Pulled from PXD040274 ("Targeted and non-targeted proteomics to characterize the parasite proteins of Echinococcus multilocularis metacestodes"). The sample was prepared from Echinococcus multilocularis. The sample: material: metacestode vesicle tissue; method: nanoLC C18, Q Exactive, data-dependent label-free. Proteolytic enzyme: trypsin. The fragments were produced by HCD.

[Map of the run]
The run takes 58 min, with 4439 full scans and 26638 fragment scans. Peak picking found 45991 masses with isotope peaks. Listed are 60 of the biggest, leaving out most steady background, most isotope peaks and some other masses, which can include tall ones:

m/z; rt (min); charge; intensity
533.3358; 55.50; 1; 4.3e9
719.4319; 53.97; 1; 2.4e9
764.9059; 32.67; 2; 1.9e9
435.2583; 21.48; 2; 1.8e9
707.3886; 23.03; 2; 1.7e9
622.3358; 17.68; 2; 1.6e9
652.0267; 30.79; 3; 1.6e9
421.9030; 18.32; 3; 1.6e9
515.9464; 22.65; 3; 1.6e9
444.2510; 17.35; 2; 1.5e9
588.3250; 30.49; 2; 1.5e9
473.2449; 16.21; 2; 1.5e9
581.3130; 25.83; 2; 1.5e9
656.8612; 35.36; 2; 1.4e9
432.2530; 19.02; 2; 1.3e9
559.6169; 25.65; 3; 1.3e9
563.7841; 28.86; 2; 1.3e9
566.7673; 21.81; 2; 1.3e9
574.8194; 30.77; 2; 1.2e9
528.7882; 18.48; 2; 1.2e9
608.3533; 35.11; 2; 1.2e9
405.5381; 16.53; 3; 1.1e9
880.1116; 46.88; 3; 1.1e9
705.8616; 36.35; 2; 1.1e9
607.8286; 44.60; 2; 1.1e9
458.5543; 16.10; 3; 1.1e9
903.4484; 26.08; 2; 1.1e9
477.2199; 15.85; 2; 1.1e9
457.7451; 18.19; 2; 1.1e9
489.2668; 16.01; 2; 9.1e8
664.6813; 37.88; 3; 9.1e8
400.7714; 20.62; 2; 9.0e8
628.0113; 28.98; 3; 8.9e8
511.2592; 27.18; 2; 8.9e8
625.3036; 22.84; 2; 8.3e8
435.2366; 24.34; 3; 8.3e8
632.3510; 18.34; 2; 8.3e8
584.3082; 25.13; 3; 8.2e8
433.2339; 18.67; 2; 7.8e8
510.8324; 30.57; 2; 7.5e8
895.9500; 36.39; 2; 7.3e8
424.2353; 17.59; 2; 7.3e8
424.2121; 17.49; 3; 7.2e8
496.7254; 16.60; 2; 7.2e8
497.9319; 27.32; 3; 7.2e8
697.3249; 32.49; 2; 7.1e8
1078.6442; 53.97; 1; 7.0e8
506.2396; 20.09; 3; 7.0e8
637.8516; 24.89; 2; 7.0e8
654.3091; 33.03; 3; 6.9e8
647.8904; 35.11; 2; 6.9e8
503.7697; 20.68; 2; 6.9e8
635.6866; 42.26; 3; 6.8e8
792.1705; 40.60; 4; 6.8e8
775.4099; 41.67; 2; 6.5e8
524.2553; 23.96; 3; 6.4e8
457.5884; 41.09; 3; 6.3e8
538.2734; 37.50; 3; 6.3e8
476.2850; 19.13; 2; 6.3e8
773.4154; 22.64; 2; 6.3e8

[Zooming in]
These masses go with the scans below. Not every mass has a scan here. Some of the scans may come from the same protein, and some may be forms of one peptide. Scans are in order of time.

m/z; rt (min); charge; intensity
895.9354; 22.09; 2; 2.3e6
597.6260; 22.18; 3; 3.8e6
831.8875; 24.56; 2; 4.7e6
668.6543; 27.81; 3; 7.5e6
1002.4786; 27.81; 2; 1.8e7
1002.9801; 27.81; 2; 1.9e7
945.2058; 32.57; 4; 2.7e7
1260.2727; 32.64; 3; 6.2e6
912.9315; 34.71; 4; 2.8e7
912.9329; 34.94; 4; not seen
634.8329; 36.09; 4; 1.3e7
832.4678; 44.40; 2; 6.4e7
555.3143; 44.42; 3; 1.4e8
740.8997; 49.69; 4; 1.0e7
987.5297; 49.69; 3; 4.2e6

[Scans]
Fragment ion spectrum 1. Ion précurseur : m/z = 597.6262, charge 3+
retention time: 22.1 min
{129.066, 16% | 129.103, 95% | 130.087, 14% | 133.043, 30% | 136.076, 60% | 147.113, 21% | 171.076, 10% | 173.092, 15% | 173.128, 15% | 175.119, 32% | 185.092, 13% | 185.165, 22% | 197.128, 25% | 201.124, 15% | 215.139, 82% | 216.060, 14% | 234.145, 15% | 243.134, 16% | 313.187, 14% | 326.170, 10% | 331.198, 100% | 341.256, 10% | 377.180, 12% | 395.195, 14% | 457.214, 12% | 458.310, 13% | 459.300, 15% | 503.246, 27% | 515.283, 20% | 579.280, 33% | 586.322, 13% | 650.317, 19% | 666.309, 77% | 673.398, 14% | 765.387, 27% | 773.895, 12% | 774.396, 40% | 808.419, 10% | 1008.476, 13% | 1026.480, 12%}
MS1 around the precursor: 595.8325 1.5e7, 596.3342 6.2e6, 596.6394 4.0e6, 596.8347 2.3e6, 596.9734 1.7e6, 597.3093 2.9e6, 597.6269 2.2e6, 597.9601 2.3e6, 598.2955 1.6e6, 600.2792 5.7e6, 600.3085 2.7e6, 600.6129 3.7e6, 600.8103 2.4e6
Best match: KLVYSSSC(+57.02)TVYGDPSK
Estimated probability: 0.90
Close rivals: none in contention
Source protein: UDP-glucose 4-epimerase (EmuJ_000984800, A0A068YIL7)
Fragment assignments: y1-H2O at 129.103; y1-NH3 at 130.087; immonium C(cam) at 133.043; immonium Y at 136.076; y1 at 147.113; y2 at 234.145; y3-H2O at 313.187; y3 at 331.198; b3 at 341.256; y5 at 503.246; y6 at 666.309; b9-H2O at 1008.476

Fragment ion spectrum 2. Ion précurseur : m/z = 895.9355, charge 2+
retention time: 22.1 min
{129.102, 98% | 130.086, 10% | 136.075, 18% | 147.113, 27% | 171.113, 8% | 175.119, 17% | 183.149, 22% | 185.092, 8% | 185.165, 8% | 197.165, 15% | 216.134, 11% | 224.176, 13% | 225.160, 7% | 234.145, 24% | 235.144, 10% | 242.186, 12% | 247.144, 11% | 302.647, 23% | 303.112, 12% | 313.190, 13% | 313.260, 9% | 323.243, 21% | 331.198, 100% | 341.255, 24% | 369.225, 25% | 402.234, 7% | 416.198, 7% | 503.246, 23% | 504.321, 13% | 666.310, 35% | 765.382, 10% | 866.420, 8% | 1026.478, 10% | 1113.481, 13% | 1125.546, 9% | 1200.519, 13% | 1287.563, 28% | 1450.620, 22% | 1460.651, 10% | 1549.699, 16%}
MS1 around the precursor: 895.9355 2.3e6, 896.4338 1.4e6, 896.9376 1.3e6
The same neutral mass as scan 1, in a different charge state and at about the same time. Shared peaks include that scan's b3, y1, y2, y3, y5 and y6.
Best match: KLVYSSSC(+57.02)TVYGDPSK
Estimated probability: 0.99
Close rivals: none in contention
Source protein: UDP-glucose 4-epimerase (EmuJ_000984800, A0A068YIL7)
Fragment assignments: y1-H2O at 129.102; y1-NH3 at 130.086; immonium Y at 136.075; y1 at 147.113; internal-PS at 185.092; y2-H2O at 216.134; b2-H2O at 224.176; b2-NH3 at 225.160; y2 at 234.145; b2 at 242.186; y3-H2O at 313.190; a3 at 313.260; b3-H2O at 323.243; y3 at 331.198; b3 at 341.255; y5 at 503.246; b4 at 504.321; y6 at 666.310; y7 at 765.382; y8 at 866.420; b9 at 1026.478; y10 at 1113.481; b10 at 1125.546; y11 at 1200.519; y12 at 1287.563; y13 at 1450.620; b13 at 1460.651; y14 at 1549.699

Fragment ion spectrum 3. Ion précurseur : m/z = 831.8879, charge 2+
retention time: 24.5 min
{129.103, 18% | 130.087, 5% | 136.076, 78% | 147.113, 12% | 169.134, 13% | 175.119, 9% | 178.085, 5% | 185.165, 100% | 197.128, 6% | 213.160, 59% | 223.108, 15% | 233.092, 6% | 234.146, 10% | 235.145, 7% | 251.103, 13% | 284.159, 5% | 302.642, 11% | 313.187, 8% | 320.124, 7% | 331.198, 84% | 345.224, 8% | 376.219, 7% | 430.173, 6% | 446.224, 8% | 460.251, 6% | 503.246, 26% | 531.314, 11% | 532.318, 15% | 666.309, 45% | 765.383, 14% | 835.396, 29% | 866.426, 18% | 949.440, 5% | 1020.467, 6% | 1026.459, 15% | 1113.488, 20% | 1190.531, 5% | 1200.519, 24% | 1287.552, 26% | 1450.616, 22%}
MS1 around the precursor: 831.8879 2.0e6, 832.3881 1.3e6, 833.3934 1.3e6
Against scan 2, the neutral mass is about 128.10 Da lighter. The peaks in common include that scan's y5, y6, y7, y8, y10, y11, y12 and y13. Moved by the same mass: that scan's b3 to 213.160 (b2 here), b4 to 376.219 (b3 here).
Best match: LVYSSSC(+57.02)TVYGDPSK
Estimated probability: 0.99
Close rivals: none in contention
Source protein: UDP-glucose 4-epimerase (EmuJ_000984800, A0A068YIL7)
Fragment assignments: y1-H2O at 129.103; y1-NH3 at 130.087; immonium Y at 136.076; y1 at 147.113; a2 at 185.165; b2 at 213.160; internal-YS-CO at 223.108; internal-YS-H2O at 233.092; y2 at 234.146; internal-YS at 251.103; y3-H2O at 313.187; y3 at 331.198; b3 at 376.219; y4 at 446.224; y5 at 503.246; y6 at 666.309; y7 at 765.383; y8 at 866.426; y9 at 1026.459; y10 at 1113.488; y11 at 1200.519; y12 at 1287.552; y13 at 1450.616

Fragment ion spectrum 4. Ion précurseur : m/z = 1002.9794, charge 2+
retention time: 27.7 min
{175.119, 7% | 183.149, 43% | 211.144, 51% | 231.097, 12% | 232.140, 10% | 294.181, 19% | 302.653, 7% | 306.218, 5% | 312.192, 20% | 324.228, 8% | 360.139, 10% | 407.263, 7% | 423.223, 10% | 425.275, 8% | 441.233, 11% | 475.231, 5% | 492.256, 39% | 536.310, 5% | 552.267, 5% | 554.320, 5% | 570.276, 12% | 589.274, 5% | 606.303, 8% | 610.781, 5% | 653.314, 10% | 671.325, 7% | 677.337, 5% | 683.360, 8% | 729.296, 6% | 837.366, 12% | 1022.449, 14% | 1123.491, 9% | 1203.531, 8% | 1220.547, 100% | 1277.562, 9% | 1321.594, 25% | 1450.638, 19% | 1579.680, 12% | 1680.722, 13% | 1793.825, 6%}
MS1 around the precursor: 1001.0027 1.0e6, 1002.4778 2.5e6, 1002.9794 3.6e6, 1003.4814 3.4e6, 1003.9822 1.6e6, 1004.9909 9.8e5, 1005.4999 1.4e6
Best match: LPLTEETPTGQC(+57.02)ANPYGR via the M+1 peak
Estimated probability: 0.99
Close rivals: none in contention
Source protein: UDP-glucose 4-epimerase (EmuJ_000984800, A0A068YIL7)
Fragment assignments: y1 at 175.119; a2 at 183.149; b2 at 211.144; internal-TE at 231.097; y2 at 232.140; internal-PLT-H2O at 294.181; b3-H2O at 306.218; internal-PLT at 312.192; b3 at 324.228; internal-TEE at 360.139; b4-H2O at 407.263; b4 at 425.275; internal-PLTE at 441.233; y4-NH3 at 475.231; y4 at 492.256; b5-H2O at 536.310; b5 at 554.320; internal-PLTEE at 570.276; y5-NH3 at 589.274; y5 at 606.303; y11++ at 610.781; internal-PLTEET at 671.325; y6 at 677.337; b6 at 683.360; y7 at 837.366; y9 at 1022.449; y10 at 1123.491; y11-NH3 at 1203.531; y11 at 1220.547; y12 at 1321.594; y13 at 1450.638; y14 at 1579.680; y15 at 1680.722; y16 at 1793.825

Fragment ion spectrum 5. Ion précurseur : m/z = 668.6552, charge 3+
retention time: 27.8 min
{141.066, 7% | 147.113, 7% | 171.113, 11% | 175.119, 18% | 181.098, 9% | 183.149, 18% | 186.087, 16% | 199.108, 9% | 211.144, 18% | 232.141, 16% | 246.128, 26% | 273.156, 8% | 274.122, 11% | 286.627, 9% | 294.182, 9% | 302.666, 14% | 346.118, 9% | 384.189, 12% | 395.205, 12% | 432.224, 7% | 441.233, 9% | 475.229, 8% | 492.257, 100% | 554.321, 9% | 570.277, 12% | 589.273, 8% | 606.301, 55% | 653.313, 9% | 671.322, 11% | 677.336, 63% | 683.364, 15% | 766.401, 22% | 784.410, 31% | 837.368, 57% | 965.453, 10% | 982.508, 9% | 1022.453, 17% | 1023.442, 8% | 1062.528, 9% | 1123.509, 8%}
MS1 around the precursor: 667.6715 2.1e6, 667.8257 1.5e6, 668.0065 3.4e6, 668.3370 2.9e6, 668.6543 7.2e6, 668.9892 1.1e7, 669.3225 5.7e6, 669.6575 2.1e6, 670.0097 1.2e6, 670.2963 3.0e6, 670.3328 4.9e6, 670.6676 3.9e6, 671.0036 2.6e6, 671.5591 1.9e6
Best match: LPLTEETPTGQC(+57.02)ANPYGR
Estimated probability: 0.99
Close rivals: none in contention
Source protein: UDP-glucose 4-epimerase (EmuJ_000984800, A0A068YIL7)
Fragment assignments: internal-TP-CO at 171.113; y1 at 175.119; internal-TP-H2O at 181.098; a2 at 183.149; internal-GQ at 186.087; internal-TP at 199.108; b2 at 211.144; y2 at 232.141; internal-GQC(+57.02) at 346.118; internal-PTGQ at 384.189; y3 at 395.205; internal-PLTE at 441.233; y4-NH3 at 475.229; y4 at 492.257; b5 at 554.321; internal-PLTEE at 570.277; y5-NH3 at 589.273; y5 at 606.301; internal-PLTEET at 671.322; y6 at 677.336; b6 at 683.364; b7-H2O at 766.401; b7 at 784.410; y7 at 837.368; b9 at 982.508; y9 at 1022.453; y10 at 1123.509

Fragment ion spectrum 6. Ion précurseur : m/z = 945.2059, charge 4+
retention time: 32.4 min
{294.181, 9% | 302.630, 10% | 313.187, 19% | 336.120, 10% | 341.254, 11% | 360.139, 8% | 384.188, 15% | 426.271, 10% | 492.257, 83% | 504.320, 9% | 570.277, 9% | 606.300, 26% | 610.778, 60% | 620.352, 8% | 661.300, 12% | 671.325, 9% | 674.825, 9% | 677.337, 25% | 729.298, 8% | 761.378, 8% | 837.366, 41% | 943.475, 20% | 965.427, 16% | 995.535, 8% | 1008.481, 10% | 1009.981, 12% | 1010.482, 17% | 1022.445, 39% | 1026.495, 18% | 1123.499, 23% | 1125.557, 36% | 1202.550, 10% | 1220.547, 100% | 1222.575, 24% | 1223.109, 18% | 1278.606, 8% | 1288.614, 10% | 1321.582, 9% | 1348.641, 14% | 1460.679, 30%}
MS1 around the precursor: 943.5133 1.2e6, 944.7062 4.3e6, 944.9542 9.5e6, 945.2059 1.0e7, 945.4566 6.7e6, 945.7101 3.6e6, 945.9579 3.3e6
Best match: KLVYSSSC(+57.02)TVYGDPSKLPLTEETPTGQC(+57.02)ANPYGR via the M+2 peak
Estimated probability: 0.90
Close rivals: none in contention
Source protein: UDP-glucose 4-epimerase (EmuJ_000984800, A0A068YIL7)
Fragment assignments: internal-PSK at 313.187; internal-YGD at 336.120; b3 at 341.254; internal-TEE at 360.139; internal-PTGQ at 384.188; internal-PSKL at 426.271; y4 at 492.257; b4 at 504.320; internal-PLTEE at 570.277; y5 at 606.300; y11++ at 610.778; y12++ at 661.300; internal-PLTEET at 671.325; y6 at 677.337; y7 at 837.366; b17++ at 943.475; y8 at 965.427; b9-H2O at 1008.481; y9 at 1022.445; b9 at 1026.495; y10 at 1123.499; b10 at 1125.557; y11-H2O at 1202.550; y11 at 1220.547; b11 at 1288.614; y12 at 1321.582; b13 at 1460.679

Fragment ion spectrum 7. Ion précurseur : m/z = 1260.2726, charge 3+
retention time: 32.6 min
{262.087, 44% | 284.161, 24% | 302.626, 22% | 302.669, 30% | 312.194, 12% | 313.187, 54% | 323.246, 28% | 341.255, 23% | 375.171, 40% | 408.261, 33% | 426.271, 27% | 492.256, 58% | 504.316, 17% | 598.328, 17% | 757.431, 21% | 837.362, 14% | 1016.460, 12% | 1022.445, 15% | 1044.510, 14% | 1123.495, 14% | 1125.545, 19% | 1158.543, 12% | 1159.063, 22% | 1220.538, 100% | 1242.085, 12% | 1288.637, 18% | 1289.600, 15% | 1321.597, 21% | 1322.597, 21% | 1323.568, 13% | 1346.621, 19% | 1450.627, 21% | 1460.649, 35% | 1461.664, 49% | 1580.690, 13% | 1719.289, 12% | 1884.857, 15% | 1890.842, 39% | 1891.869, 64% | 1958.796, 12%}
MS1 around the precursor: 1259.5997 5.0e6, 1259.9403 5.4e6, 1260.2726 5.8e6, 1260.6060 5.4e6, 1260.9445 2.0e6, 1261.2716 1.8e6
Best match: KLVYSSSC(+57.02)TVYGDPSKLPLTEETPTGQC(+57.02)ANPYGR via the M+3 peak
Estimated probability: 0.90
Close rivals: none in contention
Source protein: UDP-glucose 4-epimerase (EmuJ_000984800, A0A068YIL7)
Fragment assignments: internal-C(+57.02)T at 262.087; internal-PSK at 313.187; b3-H2O at 323.246; b3 at 341.255; internal-PSKL at 426.271; y4 at 492.256; b4 at 504.316; y7 at 837.362; y9 at 1022.445; y10 at 1123.495; b10 at 1125.545; y11 at 1220.538; b11 at 1288.637; y12 at 1321.597; y12 M+1 at 1322.597; y13 at 1450.627; b13 at 1460.649; b13 M+1 at 1461.664; y17 at 1890.842

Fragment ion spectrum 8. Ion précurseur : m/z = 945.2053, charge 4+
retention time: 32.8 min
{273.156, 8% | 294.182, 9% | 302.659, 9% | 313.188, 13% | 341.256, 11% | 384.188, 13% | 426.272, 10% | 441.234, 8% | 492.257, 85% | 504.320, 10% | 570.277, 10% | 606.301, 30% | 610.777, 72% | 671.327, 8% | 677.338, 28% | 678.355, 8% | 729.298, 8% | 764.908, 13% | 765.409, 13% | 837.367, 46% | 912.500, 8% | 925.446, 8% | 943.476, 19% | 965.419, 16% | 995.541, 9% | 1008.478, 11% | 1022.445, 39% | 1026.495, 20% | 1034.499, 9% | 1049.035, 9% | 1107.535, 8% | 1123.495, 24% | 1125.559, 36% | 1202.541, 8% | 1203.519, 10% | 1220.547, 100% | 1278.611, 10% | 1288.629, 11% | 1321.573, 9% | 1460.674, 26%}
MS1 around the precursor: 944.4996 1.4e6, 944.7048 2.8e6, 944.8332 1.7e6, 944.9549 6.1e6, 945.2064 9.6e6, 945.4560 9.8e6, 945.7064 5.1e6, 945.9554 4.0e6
Best match: KLVYSSSC(+57.02)TVYGDPSKLPLTEETPTGQC(+57.02)ANPYGR via the M+2 peak
Estimated probability: 0.99
Close rivals: none in contention
Source protein: UDP-glucose 4-epimerase (EmuJ_000984800, A0A068YIL7)
Fragment assignments: internal-PSK at 313.188; b3 at 341.256; internal-PTGQ at 384.188; internal-PSKL at 426.272; internal-PLTE at 441.234; y4 at 492.257; b4 at 504.320; internal-PLTEE at 570.277; y5 at 606.301; y11++ at 610.777; internal-PLTEET at 671.327; y6 at 677.338; b7 at 765.409; y7 at 837.367; b8 at 925.446; b17++ at 943.476; y8 at 965.419; b9-H2O at 1008.478; y9 at 1022.445; b9 at 1026.495; b10-H2O at 1107.535; y10 at 1123.495; b10 at 1125.559; y11-H2O at 1202.541; y11-NH3 at 1203.519; y11 at 1220.547; b11 at 1288.629; b13 at 1460.674

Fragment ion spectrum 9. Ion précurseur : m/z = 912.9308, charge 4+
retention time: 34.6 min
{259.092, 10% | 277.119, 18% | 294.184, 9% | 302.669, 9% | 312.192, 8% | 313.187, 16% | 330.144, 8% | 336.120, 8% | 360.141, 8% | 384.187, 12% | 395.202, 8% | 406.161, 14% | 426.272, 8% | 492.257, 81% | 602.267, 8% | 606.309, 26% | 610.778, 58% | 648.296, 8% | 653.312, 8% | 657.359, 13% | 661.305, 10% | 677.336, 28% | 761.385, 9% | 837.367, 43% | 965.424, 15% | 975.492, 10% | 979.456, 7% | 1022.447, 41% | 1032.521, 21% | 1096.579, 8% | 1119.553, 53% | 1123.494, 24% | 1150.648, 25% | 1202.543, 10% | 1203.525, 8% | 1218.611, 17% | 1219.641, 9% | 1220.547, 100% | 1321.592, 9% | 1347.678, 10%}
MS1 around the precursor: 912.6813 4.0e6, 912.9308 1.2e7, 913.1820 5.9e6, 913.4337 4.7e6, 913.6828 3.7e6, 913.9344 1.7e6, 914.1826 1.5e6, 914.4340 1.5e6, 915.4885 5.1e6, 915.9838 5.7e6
Best match: LVYSSSC(+57.02)TVYGDPSKLPLTEETPTGQC(+57.02)ANPYGR via the M+1 peak
Estimated probability: 0.90
Close rivals: none in contention
Source protein: UDP-glucose 4-epimerase (EmuJ_000984800, A0A068YIL7)
Fragment assignments: internal-EE at 259.092; internal-PLT-H2O at 294.184; internal-PLT at 312.192; internal-PSK at 313.187; internal-YGD at 336.120; internal-TEE at 360.141; internal-PTGQ at 384.187; y3 at 395.202; internal-PSKL at 426.272; y4 at 492.257; y11-NH3++ at 602.267; y11++ at 610.778; y12++ at 661.305; y6 at 677.336; y7 at 837.367; y8 at 965.424; b18-H2O++ at 975.492; b9-H2O at 979.456; y9 at 1022.447; y10 at 1123.494; y11-H2O at 1202.543; y11-NH3 at 1203.525; y11 at 1220.547; y12 at 1321.592

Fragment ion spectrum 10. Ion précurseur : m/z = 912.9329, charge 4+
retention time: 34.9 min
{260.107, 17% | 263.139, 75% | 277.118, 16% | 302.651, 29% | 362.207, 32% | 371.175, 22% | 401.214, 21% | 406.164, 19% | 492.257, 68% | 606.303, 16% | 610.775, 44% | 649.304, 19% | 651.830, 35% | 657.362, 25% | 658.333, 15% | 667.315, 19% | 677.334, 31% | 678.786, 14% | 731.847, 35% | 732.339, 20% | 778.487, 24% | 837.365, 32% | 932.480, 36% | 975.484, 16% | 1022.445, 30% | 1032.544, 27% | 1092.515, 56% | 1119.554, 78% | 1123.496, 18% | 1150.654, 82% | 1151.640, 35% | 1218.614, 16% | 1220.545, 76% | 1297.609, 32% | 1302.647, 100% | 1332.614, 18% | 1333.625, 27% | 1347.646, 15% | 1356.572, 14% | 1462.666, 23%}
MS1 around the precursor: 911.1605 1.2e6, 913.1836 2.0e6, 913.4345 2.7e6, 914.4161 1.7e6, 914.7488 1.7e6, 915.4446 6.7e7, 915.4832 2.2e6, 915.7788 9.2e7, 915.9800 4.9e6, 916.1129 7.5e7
Best match: LVYSSSC(+57.02)TVYGDPSKLPLTEETPTGQC(+57.02)ANPYGR via the M+1 peak
Estimated probability: 0.60
Close rivals: none in contention
Source protein: UDP-glucose 4-epimerase (EmuJ_000984800, A0A068YIL7), if the peptide is right
Fragment assignments: y4 at 492.257; y5 at 606.303; y11++ at 610.775; y6 at 677.334; y7 at 837.365; b18-H2O++ at 975.484; y9 at 1022.445; y10 at 1123.496; y11 at 1220.545; b25-NH3++ at 1333.625

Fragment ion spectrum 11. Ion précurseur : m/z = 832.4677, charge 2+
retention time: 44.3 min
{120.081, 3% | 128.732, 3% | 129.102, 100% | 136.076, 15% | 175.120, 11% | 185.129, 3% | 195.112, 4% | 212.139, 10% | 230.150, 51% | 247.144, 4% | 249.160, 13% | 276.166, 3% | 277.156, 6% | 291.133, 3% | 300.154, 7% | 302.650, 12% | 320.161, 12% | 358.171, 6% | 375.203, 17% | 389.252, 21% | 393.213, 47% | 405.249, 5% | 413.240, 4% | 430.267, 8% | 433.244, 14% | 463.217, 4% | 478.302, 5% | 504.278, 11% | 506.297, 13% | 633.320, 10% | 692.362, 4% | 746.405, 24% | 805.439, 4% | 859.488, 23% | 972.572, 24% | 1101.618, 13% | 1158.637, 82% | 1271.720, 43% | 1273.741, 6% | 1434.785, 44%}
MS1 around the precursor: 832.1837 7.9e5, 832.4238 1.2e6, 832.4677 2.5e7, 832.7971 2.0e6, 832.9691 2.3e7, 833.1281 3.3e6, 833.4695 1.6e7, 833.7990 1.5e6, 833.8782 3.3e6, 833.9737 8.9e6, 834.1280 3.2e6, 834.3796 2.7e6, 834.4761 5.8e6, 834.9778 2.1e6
Best match: TKYIGELILEDLTR
Estimated probability: 0.99
Close rivals: none in contention
Source protein: UDP-glucose 4-epimerase (EmuJ_000984800, A0A068YIL7)
Fragment assignments: immonium Y at 136.076; y1 at 175.120; b2-H2O at 212.139; b2 at 230.150; internal-YI-CO at 249.160; y2 at 276.166; internal-YI at 277.156; internal-IGE at 300.154; b3-H2O at 375.203; y3 at 389.252; b3 at 393.213; internal-KYI at 405.249; internal-IGEL at 413.240; internal-YIGE at 463.217; a4 at 478.302; y4 at 504.278; b4 at 506.297; y5 at 633.320; b6 at 692.362; y6 at 746.405; b7 at 805.439; y7 at 859.488; y8 at 972.572; y9 at 1101.618; y10 at 1158.637; y11 at 1271.720; y12 at 1434.785

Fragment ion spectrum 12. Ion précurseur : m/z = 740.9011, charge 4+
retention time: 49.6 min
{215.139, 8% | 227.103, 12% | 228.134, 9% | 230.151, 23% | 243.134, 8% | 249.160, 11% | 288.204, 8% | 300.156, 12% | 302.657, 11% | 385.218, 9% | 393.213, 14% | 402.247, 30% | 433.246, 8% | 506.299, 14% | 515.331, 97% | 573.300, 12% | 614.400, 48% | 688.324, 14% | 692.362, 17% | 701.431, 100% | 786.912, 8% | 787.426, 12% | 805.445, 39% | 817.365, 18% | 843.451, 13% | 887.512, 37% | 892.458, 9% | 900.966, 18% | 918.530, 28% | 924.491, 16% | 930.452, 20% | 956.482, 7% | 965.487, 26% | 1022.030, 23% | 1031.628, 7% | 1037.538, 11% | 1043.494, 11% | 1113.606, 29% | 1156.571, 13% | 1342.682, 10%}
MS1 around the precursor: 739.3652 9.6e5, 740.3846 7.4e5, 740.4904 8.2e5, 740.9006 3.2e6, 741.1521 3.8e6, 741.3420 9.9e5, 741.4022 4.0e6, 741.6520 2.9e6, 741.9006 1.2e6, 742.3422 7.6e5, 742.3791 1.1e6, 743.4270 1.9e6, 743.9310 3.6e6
Against scan 11, this peptide measures about 1296.65 Da heavier. Recurring here: that scan's b2, b3, b4, b6 and b7.
Best match: TKYIGELILEDLTRSDPEWSVINLR
Estimated probability: 0.99
Close rivals: none in contention
Source protein: UDP-glucose 4-epimerase (EmuJ_000984800, A0A068YIL7)
Fragment assignments: internal-LT at 215.139; internal-PE at 227.103; internal-IN at 228.134; b2 at 230.151; internal-EL at 243.134; y2 at 288.204; internal-IGE at 300.156; y3-NH3 at 385.218; b3 at 393.213; y3 at 402.247; b4 at 506.299; y4 at 515.331; y5 at 614.400; b6 at 692.362; y6 at 701.431; y13++ at 786.912; b7 at 805.445; y14++ at 843.451; y7 at 887.512; y15-NH3++ at 892.458; y15++ at 900.966; b8 at 918.530; b16++ at 924.491; y16-H2O++ at 956.482; y16++ at 965.487; y17++ at 1022.030; b18++ at 1037.538; y9 at 1113.606

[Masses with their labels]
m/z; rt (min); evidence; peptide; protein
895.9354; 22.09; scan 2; KLVYSSSC(+57.02)TVYGDPSK; UDP-glucose 4-epimerase (A0A068YIL7)
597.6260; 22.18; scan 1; KLVYSSSC(+57.02)TVYGDPSK; UDP-glucose 4-epimerase (A0A068YIL7)
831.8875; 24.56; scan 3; LVYSSSC(+57.02)TVYGDPSK; UDP-glucose 4-epimerase (A0A068YIL7)
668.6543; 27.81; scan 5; LPLTEETPTGQC(+57.02)ANPYGR; UDP-glucose 4-epimerase (A0A068YIL7)
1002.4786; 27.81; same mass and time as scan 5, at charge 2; LPLTEETPTGQC(+57.02)ANPYGR; UDP-glucose 4-epimerase (A0A068YIL7)
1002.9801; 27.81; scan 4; LPLTEETPTGQC(+57.02)ANPYGR via the M+1 peak; UDP-glucose 4-epimerase (A0A068YIL7)
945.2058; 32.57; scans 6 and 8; KLVYSSSC(+57.02)TVYGDPSKLPLTEETPTGQC(+57.02)ANPYGR via the M+2 peak; UDP-glucose 4-epimerase (A0A068YIL7)
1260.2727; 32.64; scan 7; KLVYSSSC(+57.02)TVYGDPSKLPLTEETPTGQC(+57.02)ANPYGR via the M+3 peak; UDP-glucose 4-epimerase (A0A068YIL7)
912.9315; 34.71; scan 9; LVYSSSC(+57.02)TVYGDPSKLPLTEETPTGQC(+57.02)ANPYGR via the M+1 peak; UDP-glucose 4-epimerase (A0A068YIL7)
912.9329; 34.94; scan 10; LVYSSSC(+57.02)TVYGDPSKLPLTEETPTGQC(+57.02)ANPYGR via the M+1 peak (uncertain); UDP-glucose 4-epimerase (A0A068YIL7), if the peptide is right
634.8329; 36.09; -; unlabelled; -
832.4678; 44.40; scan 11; TKYIGELILEDLTR; UDP-glucose 4-epimerase (A0A068YIL7)
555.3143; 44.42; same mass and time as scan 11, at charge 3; TKYIGELILEDLTR; UDP-glucose 4-epimerase (A0A068YIL7)
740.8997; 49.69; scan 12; TKYIGELILEDLTRSDPEWSVINLR; UDP-glucose 4-epimerase (A0A068YIL7)
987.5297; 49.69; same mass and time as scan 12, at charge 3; TKYIGELILEDLTRSDPEWSVINLR; UDP-glucose 4-epimerase (A0A068YIL7)

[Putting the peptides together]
- Scans 1, 2, 3, 4, 5, 6, 7, 8, 9, 11 and 12: 7 peptides of UDP-glucose 4-epimerase (EmuJ_000984800, A0A068YIL7). These scans cover residues 125-183 of its 351 residues. Scan 10 may belong here too.